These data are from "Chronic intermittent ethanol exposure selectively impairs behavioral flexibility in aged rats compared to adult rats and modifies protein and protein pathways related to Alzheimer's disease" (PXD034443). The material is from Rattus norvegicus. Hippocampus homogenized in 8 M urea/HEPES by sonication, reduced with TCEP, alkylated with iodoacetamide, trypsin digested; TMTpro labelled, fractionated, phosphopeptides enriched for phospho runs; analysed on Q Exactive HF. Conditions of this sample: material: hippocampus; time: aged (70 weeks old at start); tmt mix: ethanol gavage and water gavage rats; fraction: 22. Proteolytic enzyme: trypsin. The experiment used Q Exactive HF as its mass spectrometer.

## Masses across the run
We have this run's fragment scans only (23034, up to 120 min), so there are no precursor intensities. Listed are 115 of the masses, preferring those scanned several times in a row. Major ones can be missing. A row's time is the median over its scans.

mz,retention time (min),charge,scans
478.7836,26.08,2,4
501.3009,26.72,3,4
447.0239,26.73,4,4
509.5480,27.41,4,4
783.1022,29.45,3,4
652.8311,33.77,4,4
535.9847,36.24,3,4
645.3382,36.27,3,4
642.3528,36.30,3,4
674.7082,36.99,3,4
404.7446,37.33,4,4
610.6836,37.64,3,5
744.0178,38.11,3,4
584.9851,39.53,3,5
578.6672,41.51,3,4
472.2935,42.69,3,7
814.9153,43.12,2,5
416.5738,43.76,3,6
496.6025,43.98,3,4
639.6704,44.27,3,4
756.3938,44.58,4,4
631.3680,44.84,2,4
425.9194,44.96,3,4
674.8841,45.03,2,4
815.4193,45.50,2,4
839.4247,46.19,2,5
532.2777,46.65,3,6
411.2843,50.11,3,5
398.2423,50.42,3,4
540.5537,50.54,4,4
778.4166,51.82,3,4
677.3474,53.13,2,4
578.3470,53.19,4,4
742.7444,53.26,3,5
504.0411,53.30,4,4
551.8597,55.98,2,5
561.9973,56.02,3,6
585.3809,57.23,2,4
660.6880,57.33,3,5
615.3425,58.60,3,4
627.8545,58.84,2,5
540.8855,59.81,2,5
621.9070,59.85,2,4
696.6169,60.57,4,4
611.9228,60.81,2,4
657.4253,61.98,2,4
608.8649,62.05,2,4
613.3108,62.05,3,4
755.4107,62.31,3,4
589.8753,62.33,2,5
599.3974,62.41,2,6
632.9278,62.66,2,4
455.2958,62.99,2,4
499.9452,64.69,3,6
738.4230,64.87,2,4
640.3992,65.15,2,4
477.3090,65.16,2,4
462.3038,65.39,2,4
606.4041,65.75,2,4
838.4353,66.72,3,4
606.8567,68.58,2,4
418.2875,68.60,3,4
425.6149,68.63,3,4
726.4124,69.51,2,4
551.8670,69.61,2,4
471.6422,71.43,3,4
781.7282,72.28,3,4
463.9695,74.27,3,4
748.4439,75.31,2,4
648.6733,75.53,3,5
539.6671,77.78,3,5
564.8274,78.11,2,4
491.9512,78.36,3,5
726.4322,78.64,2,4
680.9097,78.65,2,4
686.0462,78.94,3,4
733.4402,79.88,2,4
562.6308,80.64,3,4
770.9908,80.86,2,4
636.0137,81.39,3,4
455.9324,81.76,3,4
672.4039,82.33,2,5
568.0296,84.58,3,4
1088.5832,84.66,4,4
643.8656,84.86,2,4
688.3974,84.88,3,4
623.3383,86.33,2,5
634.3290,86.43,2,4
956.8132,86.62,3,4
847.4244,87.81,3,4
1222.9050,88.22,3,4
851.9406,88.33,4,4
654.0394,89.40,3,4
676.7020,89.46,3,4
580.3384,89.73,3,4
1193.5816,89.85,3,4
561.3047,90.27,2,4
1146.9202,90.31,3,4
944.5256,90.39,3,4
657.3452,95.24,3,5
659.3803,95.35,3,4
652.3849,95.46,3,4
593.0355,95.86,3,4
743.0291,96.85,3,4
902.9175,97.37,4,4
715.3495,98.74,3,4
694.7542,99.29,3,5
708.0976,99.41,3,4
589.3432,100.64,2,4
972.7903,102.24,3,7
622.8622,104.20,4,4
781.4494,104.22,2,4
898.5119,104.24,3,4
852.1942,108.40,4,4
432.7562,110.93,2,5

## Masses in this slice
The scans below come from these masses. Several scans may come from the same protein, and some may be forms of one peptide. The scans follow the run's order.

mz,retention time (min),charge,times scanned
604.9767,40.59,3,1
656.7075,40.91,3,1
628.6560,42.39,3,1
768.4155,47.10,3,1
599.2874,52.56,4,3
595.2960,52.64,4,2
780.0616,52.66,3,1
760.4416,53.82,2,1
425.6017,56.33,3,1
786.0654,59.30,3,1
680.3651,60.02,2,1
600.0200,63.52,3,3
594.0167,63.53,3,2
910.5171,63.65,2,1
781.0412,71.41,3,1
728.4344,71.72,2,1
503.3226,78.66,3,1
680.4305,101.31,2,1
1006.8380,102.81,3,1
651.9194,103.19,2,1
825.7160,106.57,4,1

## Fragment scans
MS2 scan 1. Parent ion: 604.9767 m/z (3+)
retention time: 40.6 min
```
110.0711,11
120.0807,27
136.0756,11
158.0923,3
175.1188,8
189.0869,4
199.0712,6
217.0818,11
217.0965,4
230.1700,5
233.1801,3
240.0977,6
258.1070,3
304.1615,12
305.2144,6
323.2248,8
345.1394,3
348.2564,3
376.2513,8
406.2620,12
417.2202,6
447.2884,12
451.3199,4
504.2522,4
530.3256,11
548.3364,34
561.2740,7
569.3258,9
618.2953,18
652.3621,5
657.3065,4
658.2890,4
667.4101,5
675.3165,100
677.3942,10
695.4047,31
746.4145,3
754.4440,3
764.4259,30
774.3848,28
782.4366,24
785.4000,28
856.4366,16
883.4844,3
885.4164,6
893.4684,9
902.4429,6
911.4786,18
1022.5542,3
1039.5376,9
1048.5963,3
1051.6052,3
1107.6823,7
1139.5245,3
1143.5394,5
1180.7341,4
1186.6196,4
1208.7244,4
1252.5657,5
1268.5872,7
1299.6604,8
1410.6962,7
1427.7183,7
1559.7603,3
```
Best match: (tmtpro)-AATFSEQVGGGSGGAGR
Certainty: 99%
Source protein: Synapsin-1 (Syn1, P09951)
Peak assignments:
175.12 y1
417.22 y5
504.25 y6
561.27 y7
618.30 y8
675.32 y9
774.38 y10
902.44 y11
376.25 b1
447.29 b2
548.34 b3
695.40 b4
782.44 b5
911.48 b6
1039.54 b7
158.09 y1-NH3
657.31 y9-H2O
658.29 y9-NH3
885.42 y11-NH3
530.33 b3-H2O
677.39 b4-H2O
764.43 b5-H2O
893.47 b6-H2O
348.26 a1
667.41 a4
754.44 a5
883.48 a6
189.09 int. SE-CO
199.07 int. SE-H2O
217.08 int. SE
240.10 int. EQ-H2O
258.11 int. EQ
345.14 int. SEQ
120.08 immonium F
305.21 cleaved tag

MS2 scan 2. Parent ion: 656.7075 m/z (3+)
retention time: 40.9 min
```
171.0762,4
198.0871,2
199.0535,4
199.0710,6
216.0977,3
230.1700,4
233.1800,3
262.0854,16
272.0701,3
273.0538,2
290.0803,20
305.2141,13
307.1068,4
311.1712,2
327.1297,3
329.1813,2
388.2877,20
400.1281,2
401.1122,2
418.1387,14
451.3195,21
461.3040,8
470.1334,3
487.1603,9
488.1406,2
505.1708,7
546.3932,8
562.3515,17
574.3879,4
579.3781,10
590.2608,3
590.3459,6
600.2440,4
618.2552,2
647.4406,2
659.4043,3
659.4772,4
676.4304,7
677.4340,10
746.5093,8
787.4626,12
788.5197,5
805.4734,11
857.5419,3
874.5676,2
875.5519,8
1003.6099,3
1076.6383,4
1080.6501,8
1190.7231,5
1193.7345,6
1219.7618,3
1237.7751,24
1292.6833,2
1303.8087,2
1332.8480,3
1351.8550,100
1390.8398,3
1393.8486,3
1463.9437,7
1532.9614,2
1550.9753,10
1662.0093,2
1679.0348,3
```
Best match: C(cam)EQSLLK(tmtpro)EPQK(tmtpro)
Certainty: 99%
Source protein: Neurochondrin (Ncdn, O35095)
Peak assignments:
451.32 y1
579.38 y2
676.43 y3
805.47 y4
1237.78 y5
1463.94 y7
1550.98 y8
1679.03 y9
290.08 b2
418.14 b3
505.17 b4
618.26 b5
1292.68 b8
562.35 y2-NH3
659.40 y3-NH3
787.46 y4-H2O
1219.76 y5-H2O
1332.85 y6-H2O
1532.96 y8-H2O
1662.01 y9-NH3
272.07 b2-H2O
400.13 b3-H2O
401.11 b3-NH3
487.16 b4-H2O
488.14 b4-NH3
600.24 b5-H2O
262.09 a2
590.26 a5
198.09 int. QS-H2O
216.10 int. QS
311.17 int. QSL-H2O
329.18 int. QSL
546.39 int. LK(tmtpro)
659.48 int. LLK(tmtpro)
746.51 int. SLLK(tmtpro)
788.52 int. LLK(tmtpro)E
305.21 cleaved tag

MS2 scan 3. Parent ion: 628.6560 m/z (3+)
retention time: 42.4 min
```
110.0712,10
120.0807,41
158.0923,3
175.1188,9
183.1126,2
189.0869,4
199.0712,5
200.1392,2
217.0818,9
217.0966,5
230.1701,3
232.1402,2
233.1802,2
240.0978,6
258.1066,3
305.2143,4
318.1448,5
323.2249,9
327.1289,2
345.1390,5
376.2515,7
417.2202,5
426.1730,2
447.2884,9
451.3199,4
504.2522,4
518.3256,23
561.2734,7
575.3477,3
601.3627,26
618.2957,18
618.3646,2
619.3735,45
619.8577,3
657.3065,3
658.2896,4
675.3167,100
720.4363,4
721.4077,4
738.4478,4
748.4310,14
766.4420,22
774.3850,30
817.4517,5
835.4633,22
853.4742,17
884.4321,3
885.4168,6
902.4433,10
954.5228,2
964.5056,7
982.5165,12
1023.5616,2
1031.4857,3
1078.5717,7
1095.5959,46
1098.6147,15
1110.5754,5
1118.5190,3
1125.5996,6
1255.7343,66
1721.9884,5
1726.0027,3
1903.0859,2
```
Compared with scan 1, this peptide measures about 71.04 Da heavier. The peaks in common include scan 1's y1, y5, y6, y7, y8, y9, y10 and y11. Moved by the same mass: scan 1's b3 to 619.37 (b4 here), b4 to 766.44 (b5 here), b5 to 853.47 (b6 here), b6 to 982.52 (b7 here), b7 to 1110.58 (b8 here).
Best match: (tmtpro)-AAATFSEQVGGGSGGAGR
Certainty: 99%
Source protein: Synapsin-1 (Syn1, P09951)
Peak assignments:
175.12 y1
232.14 y2
417.22 y5
504.25 y6
561.27 y7
618.30 y8
675.32 y9
774.39 y10
902.44 y11
1031.49 y12
1118.52 y13
376.25 b1
447.29 b2
518.33 b3
619.37 b4
766.44 b5
853.47 b6
982.52 b7
1110.58 b8
158.09 y1-NH3
657.31 y9-H2O
658.29 y9-NH3
884.43 y11-H2O
885.42 y11-NH3
601.36 b4-H2O
748.43 b5-H2O
835.46 b6-H2O
964.51 b7-H2O
738.45 a5
954.52 a7
189.09 int. SE-CO
199.07 int. SE-H2O
217.08 int. SE
240.10 int. EQ-H2O
258.11 int. EQ
327.13 int. SEQ-H2O
345.14 int. SEQ
120.08 immonium F
305.21 cleaved tag

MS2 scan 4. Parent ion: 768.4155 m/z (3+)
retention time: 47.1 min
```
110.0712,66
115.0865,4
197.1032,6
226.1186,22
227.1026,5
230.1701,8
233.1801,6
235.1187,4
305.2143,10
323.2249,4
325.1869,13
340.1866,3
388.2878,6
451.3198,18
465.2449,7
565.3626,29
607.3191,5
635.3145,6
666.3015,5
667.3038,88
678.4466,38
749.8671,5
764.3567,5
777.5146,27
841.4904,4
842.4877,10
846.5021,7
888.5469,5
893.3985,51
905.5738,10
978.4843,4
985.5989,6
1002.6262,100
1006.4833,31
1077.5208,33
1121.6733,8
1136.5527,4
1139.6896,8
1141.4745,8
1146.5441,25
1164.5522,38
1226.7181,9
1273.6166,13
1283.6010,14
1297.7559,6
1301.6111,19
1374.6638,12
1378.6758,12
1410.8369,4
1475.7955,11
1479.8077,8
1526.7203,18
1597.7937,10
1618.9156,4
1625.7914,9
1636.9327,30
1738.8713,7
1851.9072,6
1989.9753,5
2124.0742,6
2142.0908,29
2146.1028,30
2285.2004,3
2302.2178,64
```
Best match: (tmtpro)-C(cam)SDPELASHPQVLNK(tmtpro)
Certainty: 99%
Source protein: Neurochondrin (Ncdn, O35095)
Peak assignments:
451.32 y1
565.36 y2
678.45 y3
777.51 y4
905.57 y5
1002.63 y6
1139.69 y7
1226.72 y8
1297.76 y9
1410.84 y10
1636.93 y12
465.24 b1
667.30 b3
764.36 b4
893.40 b5
1006.48 b6
1077.52 b7
1164.55 b8
1301.61 b9
1526.72 b11
1625.79 b12
1738.87 b13
888.55 y5-NH3
985.60 y6-NH3
1618.92 y12-H2O
1146.54 b8-H2O
1283.60 b9-H2O
978.48 a6
1136.55 a8
1273.62 a9
1597.79 a12
226.12 int. PQ
227.10 int. PE
235.12 int. HP
325.19 int. PQV
340.19 int. PEL
635.31 int. PELASH
110.07 immonium H
305.21 cleaved tag

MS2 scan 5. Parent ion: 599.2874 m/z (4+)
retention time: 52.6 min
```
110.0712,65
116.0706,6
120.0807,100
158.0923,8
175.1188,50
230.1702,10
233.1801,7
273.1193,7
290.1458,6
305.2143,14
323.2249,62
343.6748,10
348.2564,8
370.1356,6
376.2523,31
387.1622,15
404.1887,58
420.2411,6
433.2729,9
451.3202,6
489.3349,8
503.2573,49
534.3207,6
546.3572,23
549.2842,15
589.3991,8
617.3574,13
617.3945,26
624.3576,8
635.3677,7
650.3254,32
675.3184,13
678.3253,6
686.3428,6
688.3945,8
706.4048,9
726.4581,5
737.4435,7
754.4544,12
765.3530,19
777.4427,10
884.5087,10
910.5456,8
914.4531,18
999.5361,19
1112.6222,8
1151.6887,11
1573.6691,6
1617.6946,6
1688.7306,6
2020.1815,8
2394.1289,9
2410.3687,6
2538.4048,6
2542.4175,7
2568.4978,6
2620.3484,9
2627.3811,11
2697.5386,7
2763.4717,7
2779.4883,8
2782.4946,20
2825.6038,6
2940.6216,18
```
Best match: (tmtpro)-QTTAAAAATFSEQVGGGSGGAGR with a calcium ion in place of two protons (+37.947 Da); the site is not settled
Certainty: 40%
Next best: something unlisted [60%]
Source protein: Synapsin-1 (Syn1, P09951), if the peptide is right
Peak assignments:
175.12 y1
675.32 y9
1617.69 y18
1688.73 y19
433.27 b1
534.32 b2
635.37 b3
706.40 b4
777.44 b5
158.09 y1-NH3
617.36 b3-H2O
688.39 b4-H2O
2394.13 precursor
273.12 int. SGGA
120.08 immonium F
305.21 cleaved tag

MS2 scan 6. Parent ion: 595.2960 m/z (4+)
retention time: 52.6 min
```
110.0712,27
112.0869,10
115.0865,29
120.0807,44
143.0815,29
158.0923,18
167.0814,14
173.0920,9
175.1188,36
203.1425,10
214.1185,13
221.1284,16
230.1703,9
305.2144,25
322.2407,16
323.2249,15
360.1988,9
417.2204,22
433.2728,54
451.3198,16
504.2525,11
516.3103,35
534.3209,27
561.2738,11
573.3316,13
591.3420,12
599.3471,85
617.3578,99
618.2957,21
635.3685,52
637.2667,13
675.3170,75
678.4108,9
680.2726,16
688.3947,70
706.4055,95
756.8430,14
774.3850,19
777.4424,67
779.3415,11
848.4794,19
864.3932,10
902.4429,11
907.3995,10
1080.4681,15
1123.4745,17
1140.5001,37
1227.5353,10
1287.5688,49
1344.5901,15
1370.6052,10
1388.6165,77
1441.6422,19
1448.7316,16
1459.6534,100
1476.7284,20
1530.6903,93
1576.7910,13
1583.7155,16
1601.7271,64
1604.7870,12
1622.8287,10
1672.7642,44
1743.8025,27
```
Against scan 3, the neutral mass is about 494.21 Da heavier. Recurring here: scan 3's y1, y5, y6, y7, y8, y9, y10 and y11. Moved by the same mass: that scan's b7 to 1476.73 (b12 here), b8 to 1604.79 (b13 here).
Best match: (tmtpro)-QTTAAAAATFSEQVGGGSGGAGR and a sodium ion in place of a proton (+21.982 Da), position not fixed by the fragments
Certainty: 90%
Source protein: Synapsin-1 (Syn1, P09951)
Peak assignments:
175.12 y1
360.20 y4
417.22 y5
504.25 y6
561.27 y7
618.30 y8
675.32 y9
774.39 y10
902.44 y11
1140.50 y13
1287.57 y14
1388.62 y15
1459.65 y16
1530.69 y17
1601.73 y18
1672.76 y19
1743.80 y20
433.27 b1
534.32 b2
635.37 b3
706.41 b4
777.44 b5
848.48 b6
1476.73 b12
1604.79 b13
158.09 y1-NH3
1123.47 y13-NH3
1370.61 y15-H2O
1441.64 y16-H2O
756.84 y17-H2O(2+)
1583.72 y18-H2O
516.31 b2-H2O
617.36 b3-H2O
688.39 b4-H2O
678.41 a4
1448.73 a12
1576.79 a13
115.09 int. AA-CO
143.08 int. AA
173.09 int. TA
214.12 int. AAA
112.09 immonium R-NH3
120.08 immonium F
305.21 cleaved tag

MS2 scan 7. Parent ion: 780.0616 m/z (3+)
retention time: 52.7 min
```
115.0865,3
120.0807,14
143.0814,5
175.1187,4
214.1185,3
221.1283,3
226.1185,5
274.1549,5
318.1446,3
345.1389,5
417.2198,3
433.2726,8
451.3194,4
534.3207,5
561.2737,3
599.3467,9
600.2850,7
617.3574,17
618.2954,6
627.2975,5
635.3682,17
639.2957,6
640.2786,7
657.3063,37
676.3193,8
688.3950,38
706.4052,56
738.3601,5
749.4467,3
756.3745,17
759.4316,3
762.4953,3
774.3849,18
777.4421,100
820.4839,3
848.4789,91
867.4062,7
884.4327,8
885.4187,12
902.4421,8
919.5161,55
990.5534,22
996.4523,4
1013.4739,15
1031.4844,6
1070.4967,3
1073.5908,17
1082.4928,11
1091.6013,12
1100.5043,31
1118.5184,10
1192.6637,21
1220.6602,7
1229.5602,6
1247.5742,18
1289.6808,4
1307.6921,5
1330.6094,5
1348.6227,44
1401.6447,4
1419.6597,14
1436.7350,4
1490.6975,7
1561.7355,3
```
Best match: (tmtpro)-QTTAAAAATFSEQVGGGS(-h2o)GGAGR
Certainty: 25%
Next best: (tmtpro)-QTTAAAAATFS(-h2o)EQVGGGSGGAGR [10%]; something unlisted [65%]
Source protein: Synapsin-1 (Syn1, P09951), if the peptide is right
Peak assignments under the best match:
175.12 y1
417.22 y5
600.29 y8
657.31 y9
756.37 y10
884.43 y11
1013.47 y12
1100.50 y13
1247.57 y14
1348.62 y15
1419.66 y16
1490.70 y17
1561.74 y18
433.27 b1
534.32 b2
635.37 b3
706.41 b4
777.44 b5
848.48 b6
919.52 b7
990.55 b8
1091.60 b9
639.30 y9-H2O
640.28 y9-NH3
738.36 y10-H2O
867.41 y11-NH3
996.45 y12-NH3
1082.49 y13-H2O
1229.56 y14-H2O
1330.61 y15-H2O
1401.64 y16-H2O
617.36 b3-H2O
688.40 b4-H2O
759.43 b5-H2O
1073.59 b9-H2O
1220.66 b10-H2O
1307.69 b11-H2O
1436.74 b12-H2O
749.45 a5
820.48 a6
774.38 precursor-NH3(3+)
115.09 int. AA-CO
143.08 int. AA
214.12 int. AAA
345.14 int. SEQ
120.08 immonium F

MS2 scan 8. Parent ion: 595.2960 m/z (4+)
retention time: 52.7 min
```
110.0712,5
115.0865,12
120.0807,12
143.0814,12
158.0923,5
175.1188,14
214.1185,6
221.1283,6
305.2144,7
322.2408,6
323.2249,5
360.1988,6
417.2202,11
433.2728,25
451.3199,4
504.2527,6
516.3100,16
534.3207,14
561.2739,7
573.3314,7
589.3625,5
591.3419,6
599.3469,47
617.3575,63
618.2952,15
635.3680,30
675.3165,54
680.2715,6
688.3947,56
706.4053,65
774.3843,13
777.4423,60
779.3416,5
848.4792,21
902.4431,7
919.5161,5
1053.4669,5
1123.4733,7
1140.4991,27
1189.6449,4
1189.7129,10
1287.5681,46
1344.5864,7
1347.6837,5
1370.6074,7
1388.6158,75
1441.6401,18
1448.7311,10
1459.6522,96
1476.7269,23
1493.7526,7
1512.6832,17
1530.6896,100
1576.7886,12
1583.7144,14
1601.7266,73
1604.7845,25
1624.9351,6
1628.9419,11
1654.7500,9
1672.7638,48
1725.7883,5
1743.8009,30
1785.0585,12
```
Same precursor as scan 6 and at about the same time. Recurring here: that scan's y13, y14, y15, y16, y17, y18, y19 and y20.
Best match: (tmtpro)-QTTAAAAATFSEQVGGGSGGAGR and a sodium ion in place of a proton (+21.982 Da), position not fixed by the fragments
Certainty: 90%
Source protein: Synapsin-1 (Syn1, P09951)
Peak assignments:
175.12 y1
360.20 y4
417.22 y5
504.25 y6
561.27 y7
618.30 y8
675.32 y9
774.38 y10
902.44 y11
1053.47 y12
1140.50 y13
1287.57 y14
1388.62 y15
1459.65 y16
1530.69 y17
1601.73 y18
1672.76 y19
1743.80 y20
433.27 b1
534.32 b2
635.37 b3
706.41 b4
777.44 b5
848.48 b6
919.52 b7
1476.73 b12
1604.78 b13
158.09 y1-NH3
1123.47 y13-NH3
1370.61 y15-H2O
1441.64 y16-H2O
1512.68 y17-H2O
1583.71 y18-H2O
1654.75 y19-H2O
1725.79 y20-H2O
516.31 b2-H2O
617.36 b3-H2O
688.39 b4-H2O
1448.73 a12
1576.79 a13
115.09 int. AA-CO
143.08 int. AA
214.12 int. AAA
120.08 immonium F
305.21 cleaved tag

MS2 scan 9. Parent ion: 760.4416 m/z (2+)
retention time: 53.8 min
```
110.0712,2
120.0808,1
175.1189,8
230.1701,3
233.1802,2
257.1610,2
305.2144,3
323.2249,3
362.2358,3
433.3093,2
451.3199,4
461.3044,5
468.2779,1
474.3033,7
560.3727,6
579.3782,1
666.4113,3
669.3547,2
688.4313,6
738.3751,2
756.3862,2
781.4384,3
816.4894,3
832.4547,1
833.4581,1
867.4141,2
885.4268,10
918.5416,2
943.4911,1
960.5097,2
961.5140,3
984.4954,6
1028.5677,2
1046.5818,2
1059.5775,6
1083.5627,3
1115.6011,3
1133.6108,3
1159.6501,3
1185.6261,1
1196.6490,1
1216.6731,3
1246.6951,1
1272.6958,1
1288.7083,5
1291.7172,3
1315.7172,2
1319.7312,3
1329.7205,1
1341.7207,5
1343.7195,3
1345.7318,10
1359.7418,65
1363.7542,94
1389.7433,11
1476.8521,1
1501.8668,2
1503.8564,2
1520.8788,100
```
Best match: (tmtpro)-GVVQQTESLVR
Certainty: 90%
Source protein: HECT-type E3 ubiquitin transferase (Hecw2, D4ADD3)
Peak assignments:
175.12 y1
474.30 y4
832.45 y7
960.51 y8
1059.58 y9
362.24 b1
461.30 b2
560.37 b3
688.43 b4
816.49 b5
1046.58 b7
1133.61 b8
1246.70 b9
257.16 y2-NH3
943.49 y8-NH3
1028.57 b7-H2O
1115.60 b8-H2O
433.31 a2
305.21 cleaved tag
833.46 y7 isotope
Likely also present: (tmtpro)-YSNSEVVTGSGLDSQK(tmtpro) (3+, m/z 760.41): y1 451.32, y2 579.38, y3 666.41, b3 669.35, b4 756.39, y4 781.44, b5 885.43, b6 984.50, b7 1083.56, y9 1196.65

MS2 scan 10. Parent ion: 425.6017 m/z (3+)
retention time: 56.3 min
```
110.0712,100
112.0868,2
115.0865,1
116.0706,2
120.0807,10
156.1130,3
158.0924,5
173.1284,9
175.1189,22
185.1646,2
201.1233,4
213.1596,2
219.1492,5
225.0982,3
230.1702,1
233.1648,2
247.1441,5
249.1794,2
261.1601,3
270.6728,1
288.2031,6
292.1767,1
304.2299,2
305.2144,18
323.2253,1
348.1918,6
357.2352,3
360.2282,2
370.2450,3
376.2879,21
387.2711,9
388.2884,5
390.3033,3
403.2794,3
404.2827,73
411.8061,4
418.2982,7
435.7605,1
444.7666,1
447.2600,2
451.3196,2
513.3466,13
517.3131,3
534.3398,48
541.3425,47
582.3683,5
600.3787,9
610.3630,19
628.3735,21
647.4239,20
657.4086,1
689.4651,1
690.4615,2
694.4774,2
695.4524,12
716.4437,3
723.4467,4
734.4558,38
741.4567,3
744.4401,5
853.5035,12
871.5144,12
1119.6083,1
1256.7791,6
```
Best match: (tmtpro)-VHSIFVLR
Certainty: 99%
Source protein: Dol-P-Man:Man(5)GlcNAc(2)-PP-Dol alpha-1,3-mannosyltransferase (Alg3, F1M8K7)
Peak assignments:
175.12 y1
288.20 y2
387.27 y3
534.34 y4
647.42 y5
734.46 y6
871.51 y7
404.28 b1
541.34 b2
628.37 b3
741.46 b4
444.77 b5(2+)
158.09 y1-NH3
370.25 y3-NH3
517.31 y4-NH3
716.44 y6-H2O
853.50 y7-H2O
610.36 b3-H2O
723.45 b4-H2O
435.76 b5-H2O(2+)
376.29 a1
513.35 a2
600.38 a3
173.13 int. SI-CO
185.16 int. VL-CO
201.12 int. SI
213.16 int. VL
219.15 int. FV-CO
225.10 int. HS
233.16 int. IF-CO
247.14 int. FV
261.16 int. IF
348.19 int. SIF
360.23 int. IFV
447.26 int. SIFV
110.07 immonium H
112.09 immonium R-NH3
120.08 immonium F
305.21 cleaved tag

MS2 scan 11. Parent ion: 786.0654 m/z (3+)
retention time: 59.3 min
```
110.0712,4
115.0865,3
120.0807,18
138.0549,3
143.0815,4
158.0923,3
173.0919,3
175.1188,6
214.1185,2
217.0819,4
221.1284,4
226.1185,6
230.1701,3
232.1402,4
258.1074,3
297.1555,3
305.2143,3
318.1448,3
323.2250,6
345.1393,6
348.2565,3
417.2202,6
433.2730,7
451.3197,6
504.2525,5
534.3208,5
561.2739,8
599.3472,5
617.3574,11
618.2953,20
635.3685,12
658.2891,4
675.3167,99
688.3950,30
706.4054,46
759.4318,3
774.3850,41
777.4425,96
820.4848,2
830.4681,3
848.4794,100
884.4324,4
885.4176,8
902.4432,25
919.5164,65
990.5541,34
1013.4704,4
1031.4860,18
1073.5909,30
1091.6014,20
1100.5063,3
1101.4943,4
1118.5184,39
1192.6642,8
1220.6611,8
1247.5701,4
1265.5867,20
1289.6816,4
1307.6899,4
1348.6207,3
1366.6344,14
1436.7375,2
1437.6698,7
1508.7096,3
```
Against scan 6, the neutral mass is about 21.98 Da lighter. Recurring here: scan 6's y1, y5, y6, y7, y8, y9, y10 and y11. Shifted by that mass: that scan's y13 to 1118.52, y14 to 1265.59, y15 to 1366.63, y16 to 1437.67, y17 to 1508.71.
Best match: (tmtpro)-QTTAAAAATFSEQVGGGSGGAGR
Certainty: 99%
Source protein: Synapsin-1 (Syn1, P09951)
Peak assignments:
175.12 y1
232.14 y2
417.22 y5
504.25 y6
561.27 y7
618.30 y8
675.32 y9
774.39 y10
902.44 y11
1031.49 y12
1118.52 y13
1265.59 y14
1366.63 y15
1437.67 y16
1508.71 y17
433.27 b1
534.32 b2
635.37 b3
706.41 b4
777.44 b5
848.48 b6
919.52 b7
990.55 b8
1091.60 b9
158.09 y1-NH3
658.29 y9-NH3
884.43 y11-H2O
885.42 y11-NH3
1013.47 y12-H2O
1100.51 y13-H2O
1101.49 y13-NH3
1247.57 y14-H2O
1348.62 y15-H2O
617.36 b3-H2O
688.40 b4-H2O
759.43 b5-H2O
830.47 b6-H2O
1073.59 b9-H2O
1220.66 b10-H2O
1307.69 b11-H2O
1436.74 b12-H2O
820.48 a6
115.09 int. AA-CO
143.08 int. AA
173.09 int. TA
214.12 int. AAA
217.08 int. SE
258.11 int. EQ
345.14 int. SEQ
120.08 immonium F
305.21 cleaved tag

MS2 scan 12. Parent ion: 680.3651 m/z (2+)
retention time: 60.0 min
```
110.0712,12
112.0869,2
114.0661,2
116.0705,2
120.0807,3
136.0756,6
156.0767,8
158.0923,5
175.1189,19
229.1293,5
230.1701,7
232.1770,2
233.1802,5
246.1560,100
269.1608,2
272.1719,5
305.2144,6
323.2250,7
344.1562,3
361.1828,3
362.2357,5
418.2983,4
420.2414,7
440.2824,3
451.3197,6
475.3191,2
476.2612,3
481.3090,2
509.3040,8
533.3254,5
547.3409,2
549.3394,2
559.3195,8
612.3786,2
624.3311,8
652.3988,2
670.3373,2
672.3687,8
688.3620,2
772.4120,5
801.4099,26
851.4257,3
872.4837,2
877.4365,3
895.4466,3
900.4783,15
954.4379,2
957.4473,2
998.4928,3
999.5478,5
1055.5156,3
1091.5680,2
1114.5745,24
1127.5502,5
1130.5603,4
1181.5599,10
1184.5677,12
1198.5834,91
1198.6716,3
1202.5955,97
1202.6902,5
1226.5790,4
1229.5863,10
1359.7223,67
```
Best match: (tmtpro)-GFYEVVDAR
Certainty: 99%
Source protein: HECT-type E3 ubiquitin transferase (Hecw2, D4ADD3)
Peak assignments:
175.12 y1
246.16 y2
361.18 y3
559.32 y5
688.36 y6
851.43 y7
998.49 y8
362.24 b1
509.30 b2
672.37 b3
801.41 b4
900.48 b5
999.55 b6
1114.57 b7
158.09 y1-NH3
229.13 y2-NH3
344.16 y3-NH3
481.31 a2
872.48 a5
1359.72 precursor
112.09 immonium R-NH3
120.08 immonium F
136.08 immonium Y
305.21 cleaved tag

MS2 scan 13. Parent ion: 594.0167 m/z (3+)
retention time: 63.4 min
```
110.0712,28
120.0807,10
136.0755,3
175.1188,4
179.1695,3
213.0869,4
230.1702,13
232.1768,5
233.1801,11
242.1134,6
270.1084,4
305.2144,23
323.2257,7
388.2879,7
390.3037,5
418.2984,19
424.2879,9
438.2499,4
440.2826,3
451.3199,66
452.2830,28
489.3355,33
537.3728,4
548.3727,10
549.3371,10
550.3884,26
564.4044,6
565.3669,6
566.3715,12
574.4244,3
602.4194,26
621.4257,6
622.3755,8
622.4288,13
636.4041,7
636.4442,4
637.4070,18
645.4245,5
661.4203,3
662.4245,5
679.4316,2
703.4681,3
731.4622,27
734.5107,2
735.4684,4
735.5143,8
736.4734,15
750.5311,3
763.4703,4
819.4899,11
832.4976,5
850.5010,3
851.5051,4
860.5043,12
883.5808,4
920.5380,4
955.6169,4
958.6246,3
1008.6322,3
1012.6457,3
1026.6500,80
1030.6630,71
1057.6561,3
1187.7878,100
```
Best match: (tmtpro)-LALEETGT(-h2o)EVK(tmtpro)
Certainty: 65%
Next best: (tmtpro)-LALEET(-h2o)GTEVK(tmtpro) [20%]; something unlisted [15%]
Source protein: Neurochondrin (Ncdn, O35095)
Peak assignments under the best match:
451.32 y1
550.39 y2
679.43 y3
819.49 y5
920.54 y6
418.30 b1
489.34 b2
602.42 b3
731.46 b4
860.50 b5
661.42 y3-H2O
390.30 a1
574.42 a3
703.47 a4
242.11 int. TGT(-h2o)
270.11 int. GT(-h2o)E
305.21 cleaved tag

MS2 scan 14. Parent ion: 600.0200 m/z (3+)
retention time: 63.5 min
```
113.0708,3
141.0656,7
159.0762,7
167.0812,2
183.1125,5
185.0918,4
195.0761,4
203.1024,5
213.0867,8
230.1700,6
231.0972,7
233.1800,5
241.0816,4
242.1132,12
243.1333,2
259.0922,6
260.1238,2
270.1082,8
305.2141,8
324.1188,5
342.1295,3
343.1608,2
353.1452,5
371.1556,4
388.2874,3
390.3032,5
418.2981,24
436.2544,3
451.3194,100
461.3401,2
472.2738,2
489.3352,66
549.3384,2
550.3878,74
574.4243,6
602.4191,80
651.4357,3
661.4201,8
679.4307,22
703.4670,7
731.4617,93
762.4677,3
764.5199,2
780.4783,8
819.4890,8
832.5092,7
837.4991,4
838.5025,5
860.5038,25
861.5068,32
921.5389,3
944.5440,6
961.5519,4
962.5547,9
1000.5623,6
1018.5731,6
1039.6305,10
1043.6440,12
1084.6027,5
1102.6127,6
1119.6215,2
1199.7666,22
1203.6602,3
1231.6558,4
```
Best match: (tmtpro)-LALEETGTEVK(tmtpro)
Certainty: 99%
Source protein: Neurochondrin (Ncdn, O35095)
Peak assignments:
451.32 y1
550.39 y2
679.43 y3
780.48 y4
837.50 y5
418.30 b1
489.34 b2
602.42 b3
731.46 b4
860.50 b5
961.55 b6
1018.57 b7
1119.62 b8
661.42 y3-H2O
762.47 y4-H2O
819.49 y5-H2O
1000.56 b7-H2O
390.30 a1
461.34 a2
574.42 a3
703.47 a4
832.51 a5
141.07 int. TG-H2O
159.08 int. TG
203.10 int. ET-CO
213.09 int. ET-H2O
231.10 int. ET
241.08 int. EE-H2O
242.11 int. TGT-H2O
243.13 int. LE
259.09 int. EE
260.12 int. TGT
305.21 cleaved tag

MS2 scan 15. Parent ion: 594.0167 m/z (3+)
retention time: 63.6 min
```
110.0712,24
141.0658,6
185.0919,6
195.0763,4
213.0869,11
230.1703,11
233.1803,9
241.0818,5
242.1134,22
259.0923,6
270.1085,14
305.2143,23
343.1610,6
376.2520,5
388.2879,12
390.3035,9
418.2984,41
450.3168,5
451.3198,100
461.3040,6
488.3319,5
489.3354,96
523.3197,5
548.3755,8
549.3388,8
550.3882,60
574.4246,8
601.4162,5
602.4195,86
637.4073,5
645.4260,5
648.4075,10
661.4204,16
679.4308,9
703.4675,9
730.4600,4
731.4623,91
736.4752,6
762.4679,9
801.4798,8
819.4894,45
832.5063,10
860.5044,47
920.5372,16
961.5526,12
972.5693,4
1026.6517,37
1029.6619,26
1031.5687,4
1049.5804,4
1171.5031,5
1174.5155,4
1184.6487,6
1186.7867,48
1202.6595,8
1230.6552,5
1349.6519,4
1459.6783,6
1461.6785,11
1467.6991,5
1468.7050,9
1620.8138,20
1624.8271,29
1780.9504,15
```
Relative to scan 14, this peptide measures about 18.01 Da lighter. Recurring here: scan 14's b2, b3, b4, b5, b6, y1, y2 and y3. Shifted by that mass: scan 14's y4 to 762.47, y5 to 819.49.
Best match: (tmtpro)-LALEETGT(-h2o)EVK(tmtpro)
Certainty: 85%
Next best: something unlisted [15%]
Source protein: Neurochondrin (Ncdn, O35095)
Peak assignments:
451.32 y1
550.39 y2
679.43 y3
762.47 y4
819.49 y5
920.54 y6
1049.58 y7
418.30 b1
489.34 b2
602.42 b3
731.46 b4
860.50 b5
961.55 b6
1230.66 b9
661.42 y3-H2O
801.48 y5-H2O
1031.57 y7-H2O
390.30 a1
574.42 a3
703.47 a4
832.51 a5
1202.66 a9
141.07 int. GT(-h2o)
185.09 int. T(-h2o)E-CO
195.08 int. T(-h2o)E-H2O
213.09 int. T(-h2o)E
241.08 int. EE-H2O
242.11 int. TGT(-h2o)
259.09 int. EE
270.11 int. GT(-h2o)E
305.21 cleaved tag

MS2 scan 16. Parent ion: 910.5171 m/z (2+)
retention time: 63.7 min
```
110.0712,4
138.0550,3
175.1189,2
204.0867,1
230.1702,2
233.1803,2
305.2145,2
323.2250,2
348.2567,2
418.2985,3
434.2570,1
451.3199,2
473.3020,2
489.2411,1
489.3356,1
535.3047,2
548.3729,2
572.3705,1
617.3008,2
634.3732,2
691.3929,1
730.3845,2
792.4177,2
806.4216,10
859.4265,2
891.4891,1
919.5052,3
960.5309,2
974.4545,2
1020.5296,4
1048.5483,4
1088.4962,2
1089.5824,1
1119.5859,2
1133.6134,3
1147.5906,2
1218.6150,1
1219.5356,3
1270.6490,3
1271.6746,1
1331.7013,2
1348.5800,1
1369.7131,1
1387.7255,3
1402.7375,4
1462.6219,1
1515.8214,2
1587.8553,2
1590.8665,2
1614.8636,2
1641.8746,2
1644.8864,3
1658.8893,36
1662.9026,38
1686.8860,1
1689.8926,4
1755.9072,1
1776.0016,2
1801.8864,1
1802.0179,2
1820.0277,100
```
Best match: (tmtpro)-LALEETGTEVK(tmtpro) and a sodium ion in place of a proton (+21.982 Da), position not fixed by the fragments
Certainty: 40%
Next best: something unlisted [60%]
Source protein: Neurochondrin (Ncdn, O35095), if the peptide is right
Peak assignments:
451.32 y1
960.53 y6
1089.58 y7
1218.62 y8
1331.70 y9
1402.74 y10
418.30 b1
489.34 b2
1270.65 b9
1369.71 b10
1820.03 precursor
305.21 cleaved tag

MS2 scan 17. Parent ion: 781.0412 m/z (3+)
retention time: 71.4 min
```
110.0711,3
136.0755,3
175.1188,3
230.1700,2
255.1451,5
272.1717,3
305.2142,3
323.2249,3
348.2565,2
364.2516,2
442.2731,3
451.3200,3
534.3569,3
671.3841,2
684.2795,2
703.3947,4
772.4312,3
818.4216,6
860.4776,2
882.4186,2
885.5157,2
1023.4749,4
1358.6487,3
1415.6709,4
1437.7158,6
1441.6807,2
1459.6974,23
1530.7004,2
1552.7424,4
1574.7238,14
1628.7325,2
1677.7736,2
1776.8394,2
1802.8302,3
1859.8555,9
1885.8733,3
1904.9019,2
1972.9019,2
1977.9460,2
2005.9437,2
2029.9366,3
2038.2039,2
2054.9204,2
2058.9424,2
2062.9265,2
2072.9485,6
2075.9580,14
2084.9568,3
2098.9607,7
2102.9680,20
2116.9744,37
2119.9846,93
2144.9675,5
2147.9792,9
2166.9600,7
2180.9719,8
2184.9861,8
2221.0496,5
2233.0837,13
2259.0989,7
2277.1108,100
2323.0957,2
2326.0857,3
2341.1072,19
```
Best match: not identified

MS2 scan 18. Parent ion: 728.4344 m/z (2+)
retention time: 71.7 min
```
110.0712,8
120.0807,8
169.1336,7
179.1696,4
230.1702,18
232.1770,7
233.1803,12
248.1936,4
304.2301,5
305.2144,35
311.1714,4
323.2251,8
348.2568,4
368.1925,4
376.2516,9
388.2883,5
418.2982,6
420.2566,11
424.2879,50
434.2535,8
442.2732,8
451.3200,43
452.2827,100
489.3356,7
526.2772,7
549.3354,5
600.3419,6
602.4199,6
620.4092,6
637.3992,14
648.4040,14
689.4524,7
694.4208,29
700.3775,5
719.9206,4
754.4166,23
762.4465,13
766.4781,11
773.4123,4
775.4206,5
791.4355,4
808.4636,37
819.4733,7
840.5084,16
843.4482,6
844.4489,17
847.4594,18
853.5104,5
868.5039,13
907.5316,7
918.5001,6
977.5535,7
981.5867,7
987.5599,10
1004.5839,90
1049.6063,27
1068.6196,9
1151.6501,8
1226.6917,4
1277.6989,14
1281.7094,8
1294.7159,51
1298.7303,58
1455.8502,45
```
Best match: (tmtpro)-FPVNGWK(tmtpro)
Certainty: 99%
Source protein: phosphatidylinositol-3,5-bisphosphate 3-phosphatase (Mtmr1, A0A8I5Y1D5)
Peak assignments:
451.32 y1
637.40 y2
694.42 y3
808.46 y4
907.53 y5
1004.58 y6
452.28 b1
549.34 b2
648.40 b3
762.45 b4
819.47 b5
791.44 y4-NH3
987.56 y6-NH3
424.29 a1
620.41 a3
719.92 precursor-NH3(2+)
311.17 int. PVN
368.19 int. PVNG
120.08 immonium F
305.21 cleaved tag

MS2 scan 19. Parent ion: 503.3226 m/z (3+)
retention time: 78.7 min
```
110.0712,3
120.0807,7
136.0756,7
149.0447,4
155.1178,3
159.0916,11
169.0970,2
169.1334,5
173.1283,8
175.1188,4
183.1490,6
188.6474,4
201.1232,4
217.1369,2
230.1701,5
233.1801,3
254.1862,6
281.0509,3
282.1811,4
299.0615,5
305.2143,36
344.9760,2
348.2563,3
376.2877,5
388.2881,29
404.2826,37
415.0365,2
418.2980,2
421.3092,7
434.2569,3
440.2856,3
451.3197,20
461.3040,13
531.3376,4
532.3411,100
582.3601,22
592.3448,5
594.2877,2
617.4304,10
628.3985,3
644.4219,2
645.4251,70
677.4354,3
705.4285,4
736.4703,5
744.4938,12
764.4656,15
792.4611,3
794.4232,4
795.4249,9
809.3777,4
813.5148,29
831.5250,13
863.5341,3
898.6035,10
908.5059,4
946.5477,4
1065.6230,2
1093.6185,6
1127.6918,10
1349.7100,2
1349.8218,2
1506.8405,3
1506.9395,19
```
Best match: no confident match

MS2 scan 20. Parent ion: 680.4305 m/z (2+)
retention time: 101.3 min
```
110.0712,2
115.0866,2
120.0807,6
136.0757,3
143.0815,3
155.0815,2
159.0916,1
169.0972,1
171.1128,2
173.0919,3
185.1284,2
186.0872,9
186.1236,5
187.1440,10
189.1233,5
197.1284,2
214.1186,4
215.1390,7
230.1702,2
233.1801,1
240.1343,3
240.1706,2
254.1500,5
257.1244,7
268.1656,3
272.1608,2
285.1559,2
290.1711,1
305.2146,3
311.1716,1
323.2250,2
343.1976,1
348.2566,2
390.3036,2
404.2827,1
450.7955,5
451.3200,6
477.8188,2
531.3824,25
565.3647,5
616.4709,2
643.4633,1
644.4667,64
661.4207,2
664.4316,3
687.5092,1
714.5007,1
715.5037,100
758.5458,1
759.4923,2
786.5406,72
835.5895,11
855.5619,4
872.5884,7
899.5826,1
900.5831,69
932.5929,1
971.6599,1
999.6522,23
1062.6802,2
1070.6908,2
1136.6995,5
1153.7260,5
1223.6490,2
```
Best match: (tmtpro)-LLLAANVATLG
Certainty: 99%
Source protein: Neurochondrin (Ncdn, O35095)
Peak assignments:
189.12 y2
290.17 y3
531.38 b2
644.47 b3
715.50 b4
786.54 b5
900.58 b6
999.65 b7
1070.69 b8
171.11 y2-H2O
272.16 y3-H2O
343.20 y4-H2O
1153.73 b9-H2O
390.30 a1
616.47 a3
687.51 a4
758.55 a5
872.59 a6
971.66 a7
115.09 int. AA-CO
143.08 int. AA
155.08 int. AT-H2O
173.09 int. AT
185.13 int. LA
186.09 int. AN
186.12 int. NV-CO
187.14 int. TL-CO
197.13 int. TL-H2O
214.12 int. NV
215.14 int. TL
257.12 int. AAN
285.16 int. ANV
305.21 cleaved tag

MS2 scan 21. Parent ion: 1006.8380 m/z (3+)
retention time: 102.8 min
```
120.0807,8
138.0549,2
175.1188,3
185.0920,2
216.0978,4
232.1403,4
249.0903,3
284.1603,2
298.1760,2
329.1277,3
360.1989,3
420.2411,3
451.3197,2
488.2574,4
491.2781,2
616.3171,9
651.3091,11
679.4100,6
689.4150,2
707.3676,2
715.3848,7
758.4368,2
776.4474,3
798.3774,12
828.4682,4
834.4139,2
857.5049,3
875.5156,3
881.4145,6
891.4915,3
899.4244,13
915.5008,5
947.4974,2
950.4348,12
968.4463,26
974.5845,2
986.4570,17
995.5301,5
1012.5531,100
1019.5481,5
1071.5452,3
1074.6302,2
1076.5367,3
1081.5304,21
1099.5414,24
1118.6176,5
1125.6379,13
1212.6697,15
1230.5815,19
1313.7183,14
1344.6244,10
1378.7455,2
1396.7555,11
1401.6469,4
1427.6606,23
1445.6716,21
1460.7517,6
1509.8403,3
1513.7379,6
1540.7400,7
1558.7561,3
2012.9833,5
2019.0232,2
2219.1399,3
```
Best match: (tmtpro)-DAC(cam)FTSLMNTLM(ox)TSLPSLVQQQGR
Certainty: 99%
Source protein: Neurochondrin (Ncdn, O35095)
Peak assignments:
175.12 y1
232.14 y2
360.20 y3
488.26 y4
616.32 y5
715.38 y6
828.47 y7
915.50 y8
1012.55 y9
1125.64 y10
1212.67 y11
1313.72 y12
1460.75 y13
420.24 b1
491.28 b2
651.31 b3
798.38 b4
899.42 b5
986.46 b6
1099.54 b7
1230.58 b8
1344.62 b9
1445.67 b10
1558.76 b11
995.53 y9-NH3
1396.76 y13-CH4SO
1509.84 y14-CH4SO
881.41 b5-H2O
968.45 b6-H2O
1081.53 b7-H2O
1427.66 b10-H2O
1540.74 b11-H2O
1071.55 a7
185.09 int. PS
216.10 int. NT
249.09 int. M(ox)T
298.18 int. SLP
120.08 immonium F

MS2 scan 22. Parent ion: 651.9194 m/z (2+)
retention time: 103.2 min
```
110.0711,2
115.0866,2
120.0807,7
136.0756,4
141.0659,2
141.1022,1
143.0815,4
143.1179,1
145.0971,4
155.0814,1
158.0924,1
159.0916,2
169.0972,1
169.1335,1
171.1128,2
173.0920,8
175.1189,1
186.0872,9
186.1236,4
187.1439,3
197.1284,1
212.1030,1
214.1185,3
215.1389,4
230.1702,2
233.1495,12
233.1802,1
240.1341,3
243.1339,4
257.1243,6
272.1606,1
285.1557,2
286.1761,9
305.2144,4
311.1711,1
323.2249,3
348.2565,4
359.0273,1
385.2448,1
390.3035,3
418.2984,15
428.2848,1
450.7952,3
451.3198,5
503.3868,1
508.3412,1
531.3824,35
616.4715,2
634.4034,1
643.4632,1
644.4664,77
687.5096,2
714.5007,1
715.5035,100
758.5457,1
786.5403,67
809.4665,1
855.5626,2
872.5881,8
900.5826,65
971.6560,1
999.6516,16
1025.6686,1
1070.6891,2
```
Compared with scan 20, the neutral mass is about 57.02 Da lighter. Shared peaks include that scan's b2, b3, b4, b5, b6, b7 and b8. Shifted by that mass: that scan's y3 to 233.15 (y2 here).
Best match: (tmtpro)-LLLAANVATL
Certainty: 99%
Source protein: Neurochondrin (Ncdn, O35095)
Peak assignments:
233.15 y2
418.30 b1
531.38 b2
644.47 b3
715.50 b4
786.54 b5
900.58 b6
999.65 b7
1070.69 b8
215.14 y2-H2O
286.18 y3-H2O
385.24 y4-H2O
390.30 a1
503.39 a2
616.47 a3
687.51 a4
758.55 a5
872.59 a6
971.66 a7
115.09 int. AA-CO
143.08 int. AA
143.12 int. VA-CO
145.10 int. AT-CO
155.08 int. AT-H2O
158.09 int. AN-CO
171.11 int. VA
173.09 int. AT
186.09 int. AN
186.12 int. NV-CO
214.12 int. NV
257.12 int. AAN
272.16 int. VAT
285.16 int. ANV
305.21 cleaved tag

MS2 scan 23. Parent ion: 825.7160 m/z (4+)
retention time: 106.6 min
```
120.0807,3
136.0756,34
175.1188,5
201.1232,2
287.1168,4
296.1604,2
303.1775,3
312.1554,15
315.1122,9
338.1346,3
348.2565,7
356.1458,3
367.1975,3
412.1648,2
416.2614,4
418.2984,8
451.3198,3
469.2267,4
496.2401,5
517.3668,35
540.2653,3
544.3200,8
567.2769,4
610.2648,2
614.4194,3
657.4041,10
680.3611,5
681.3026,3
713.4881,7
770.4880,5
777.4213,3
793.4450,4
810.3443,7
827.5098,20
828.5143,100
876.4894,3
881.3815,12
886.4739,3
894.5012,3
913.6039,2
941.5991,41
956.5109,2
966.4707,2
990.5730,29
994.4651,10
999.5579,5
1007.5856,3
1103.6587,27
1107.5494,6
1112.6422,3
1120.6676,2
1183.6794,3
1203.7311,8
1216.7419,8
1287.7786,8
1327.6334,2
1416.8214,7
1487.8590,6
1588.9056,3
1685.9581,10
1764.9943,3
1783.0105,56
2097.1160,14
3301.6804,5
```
Best match: (tmtpro)-IVPVDIYVPGC(cam)PPTAEALLYGILQLQR
Certainty: 99%
Source protein: NADH dehydrogenase [ubiquinone] iron-sulfur protein 7, mitochondrial (Ndufs7, F7ELE5)
Peak assignments:
175.12 y1
303.18 y2
416.26 y3
544.32 y4
657.40 y5
770.49 y6
827.51 y7
990.57 y8
1103.66 y9
1216.74 y10
1287.78 y11
1416.82 y12
1487.86 y13
1588.91 y14
1685.96 y15
1783.01 y16
2097.12 y19
418.30 b1
517.37 b2
614.42 b3
713.49 b4
828.51 b5
941.60 b6
1203.73 b8
1764.99 y16-H2O
913.60 a6
296.16 int. PPT
312.16 int. PVD
315.11 int. PGC(cam)
367.20 int. PPTA
412.16 int. PGC(cam)P
496.24 int. PPTAE
567.28 int. PPTAEA
610.26 int. PGC(cam)PPT
136.08 immonium Y

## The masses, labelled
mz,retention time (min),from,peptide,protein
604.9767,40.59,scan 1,(tmtpro)-AATFSEQVGGGSGGAGR,Syn1
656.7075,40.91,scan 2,C(cam)EQSLLK(tmtpro)EPQK(tmtpro),Ncdn
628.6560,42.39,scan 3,(tmtpro)-AAATFSEQVGGGSGGAGR,Syn1
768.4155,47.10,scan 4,(tmtpro)-C(cam)SDPELASHPQVLNK(tmtpro),Ncdn
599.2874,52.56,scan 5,"(tmtpro)-QTTAAAAATFSEQVGGGSGGAGR, carrying a calcium ion in place of two protons (+37.947 Da) at an undetermined site (only a guess)","Syn1, if the peptide is right"
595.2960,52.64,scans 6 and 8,(tmtpro)-QTTAAAAATFSEQVGGGSGGAGR with a sodium ion in place of a proton (+21.982 Da) (unlocalised),Syn1
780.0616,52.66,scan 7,(tmtpro)-QTTAAAAATFSEQVGGGS(-h2o)GGAGR (only a guess),"Syn1, if the peptide is right"
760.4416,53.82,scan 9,(tmtpro)-GVVQQTESLVR,Hecw2
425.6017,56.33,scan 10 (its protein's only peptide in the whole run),(tmtpro)-VHSIFVLR,Alg3 (rests on one peptide)
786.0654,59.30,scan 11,(tmtpro)-QTTAAAAATFSEQVGGGSGGAGR,Syn1
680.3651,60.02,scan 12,(tmtpro)-GFYEVVDAR,Hecw2
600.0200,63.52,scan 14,(tmtpro)-LALEETGTEVK(tmtpro),Ncdn
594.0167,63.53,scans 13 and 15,(tmtpro)-LALEETGT(-h2o)EVK(tmtpro),Ncdn
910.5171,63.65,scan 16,(tmtpro)-LALEETGTEVK(tmtpro) + a sodium ion in place of a proton (+21.982 Da) (site open) (only a guess),"Ncdn, if the peptide is right"
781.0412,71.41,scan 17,not assigned,-
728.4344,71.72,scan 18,(tmtpro)-FPVNGWK(tmtpro),Mtmr1
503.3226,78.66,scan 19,not assigned,-
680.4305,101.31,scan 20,(tmtpro)-LLLAANVATLG,Ncdn
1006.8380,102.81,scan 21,(tmtpro)-DAC(cam)FTSLMNTLM(ox)TSLPSLVQQQGR,Ncdn
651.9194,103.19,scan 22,(tmtpro)-LLLAANVATL,Ncdn
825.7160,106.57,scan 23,(tmtpro)-IVPVDIYVPGC(cam)PPTAEALLYGILQLQR,Ndufs7

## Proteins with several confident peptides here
- Scans 1, 3, 6, 8 and 11: 3 peptides of Synapsin-1 (Syn1, P09951). These scans cover residues 86-108 of its 704 residues. Scans 5 and 7 may belong here too.
- Scans 2, 4, 13, 14, 15, 20, 21 and 22: 6 peptides of Neurochondrin (Ncdn, O35095). These scans cover residues 115-129, 320-330, 351-361 and 539-573 of its 729 residues. Scan 16 may belong here too.
- Scans 9 and 12: 2 peptides of HECT-type E3 ubiquitin transferase (Hecw2, D4ADD3). These scans cover residues 1423-1442 of its 1578 residues.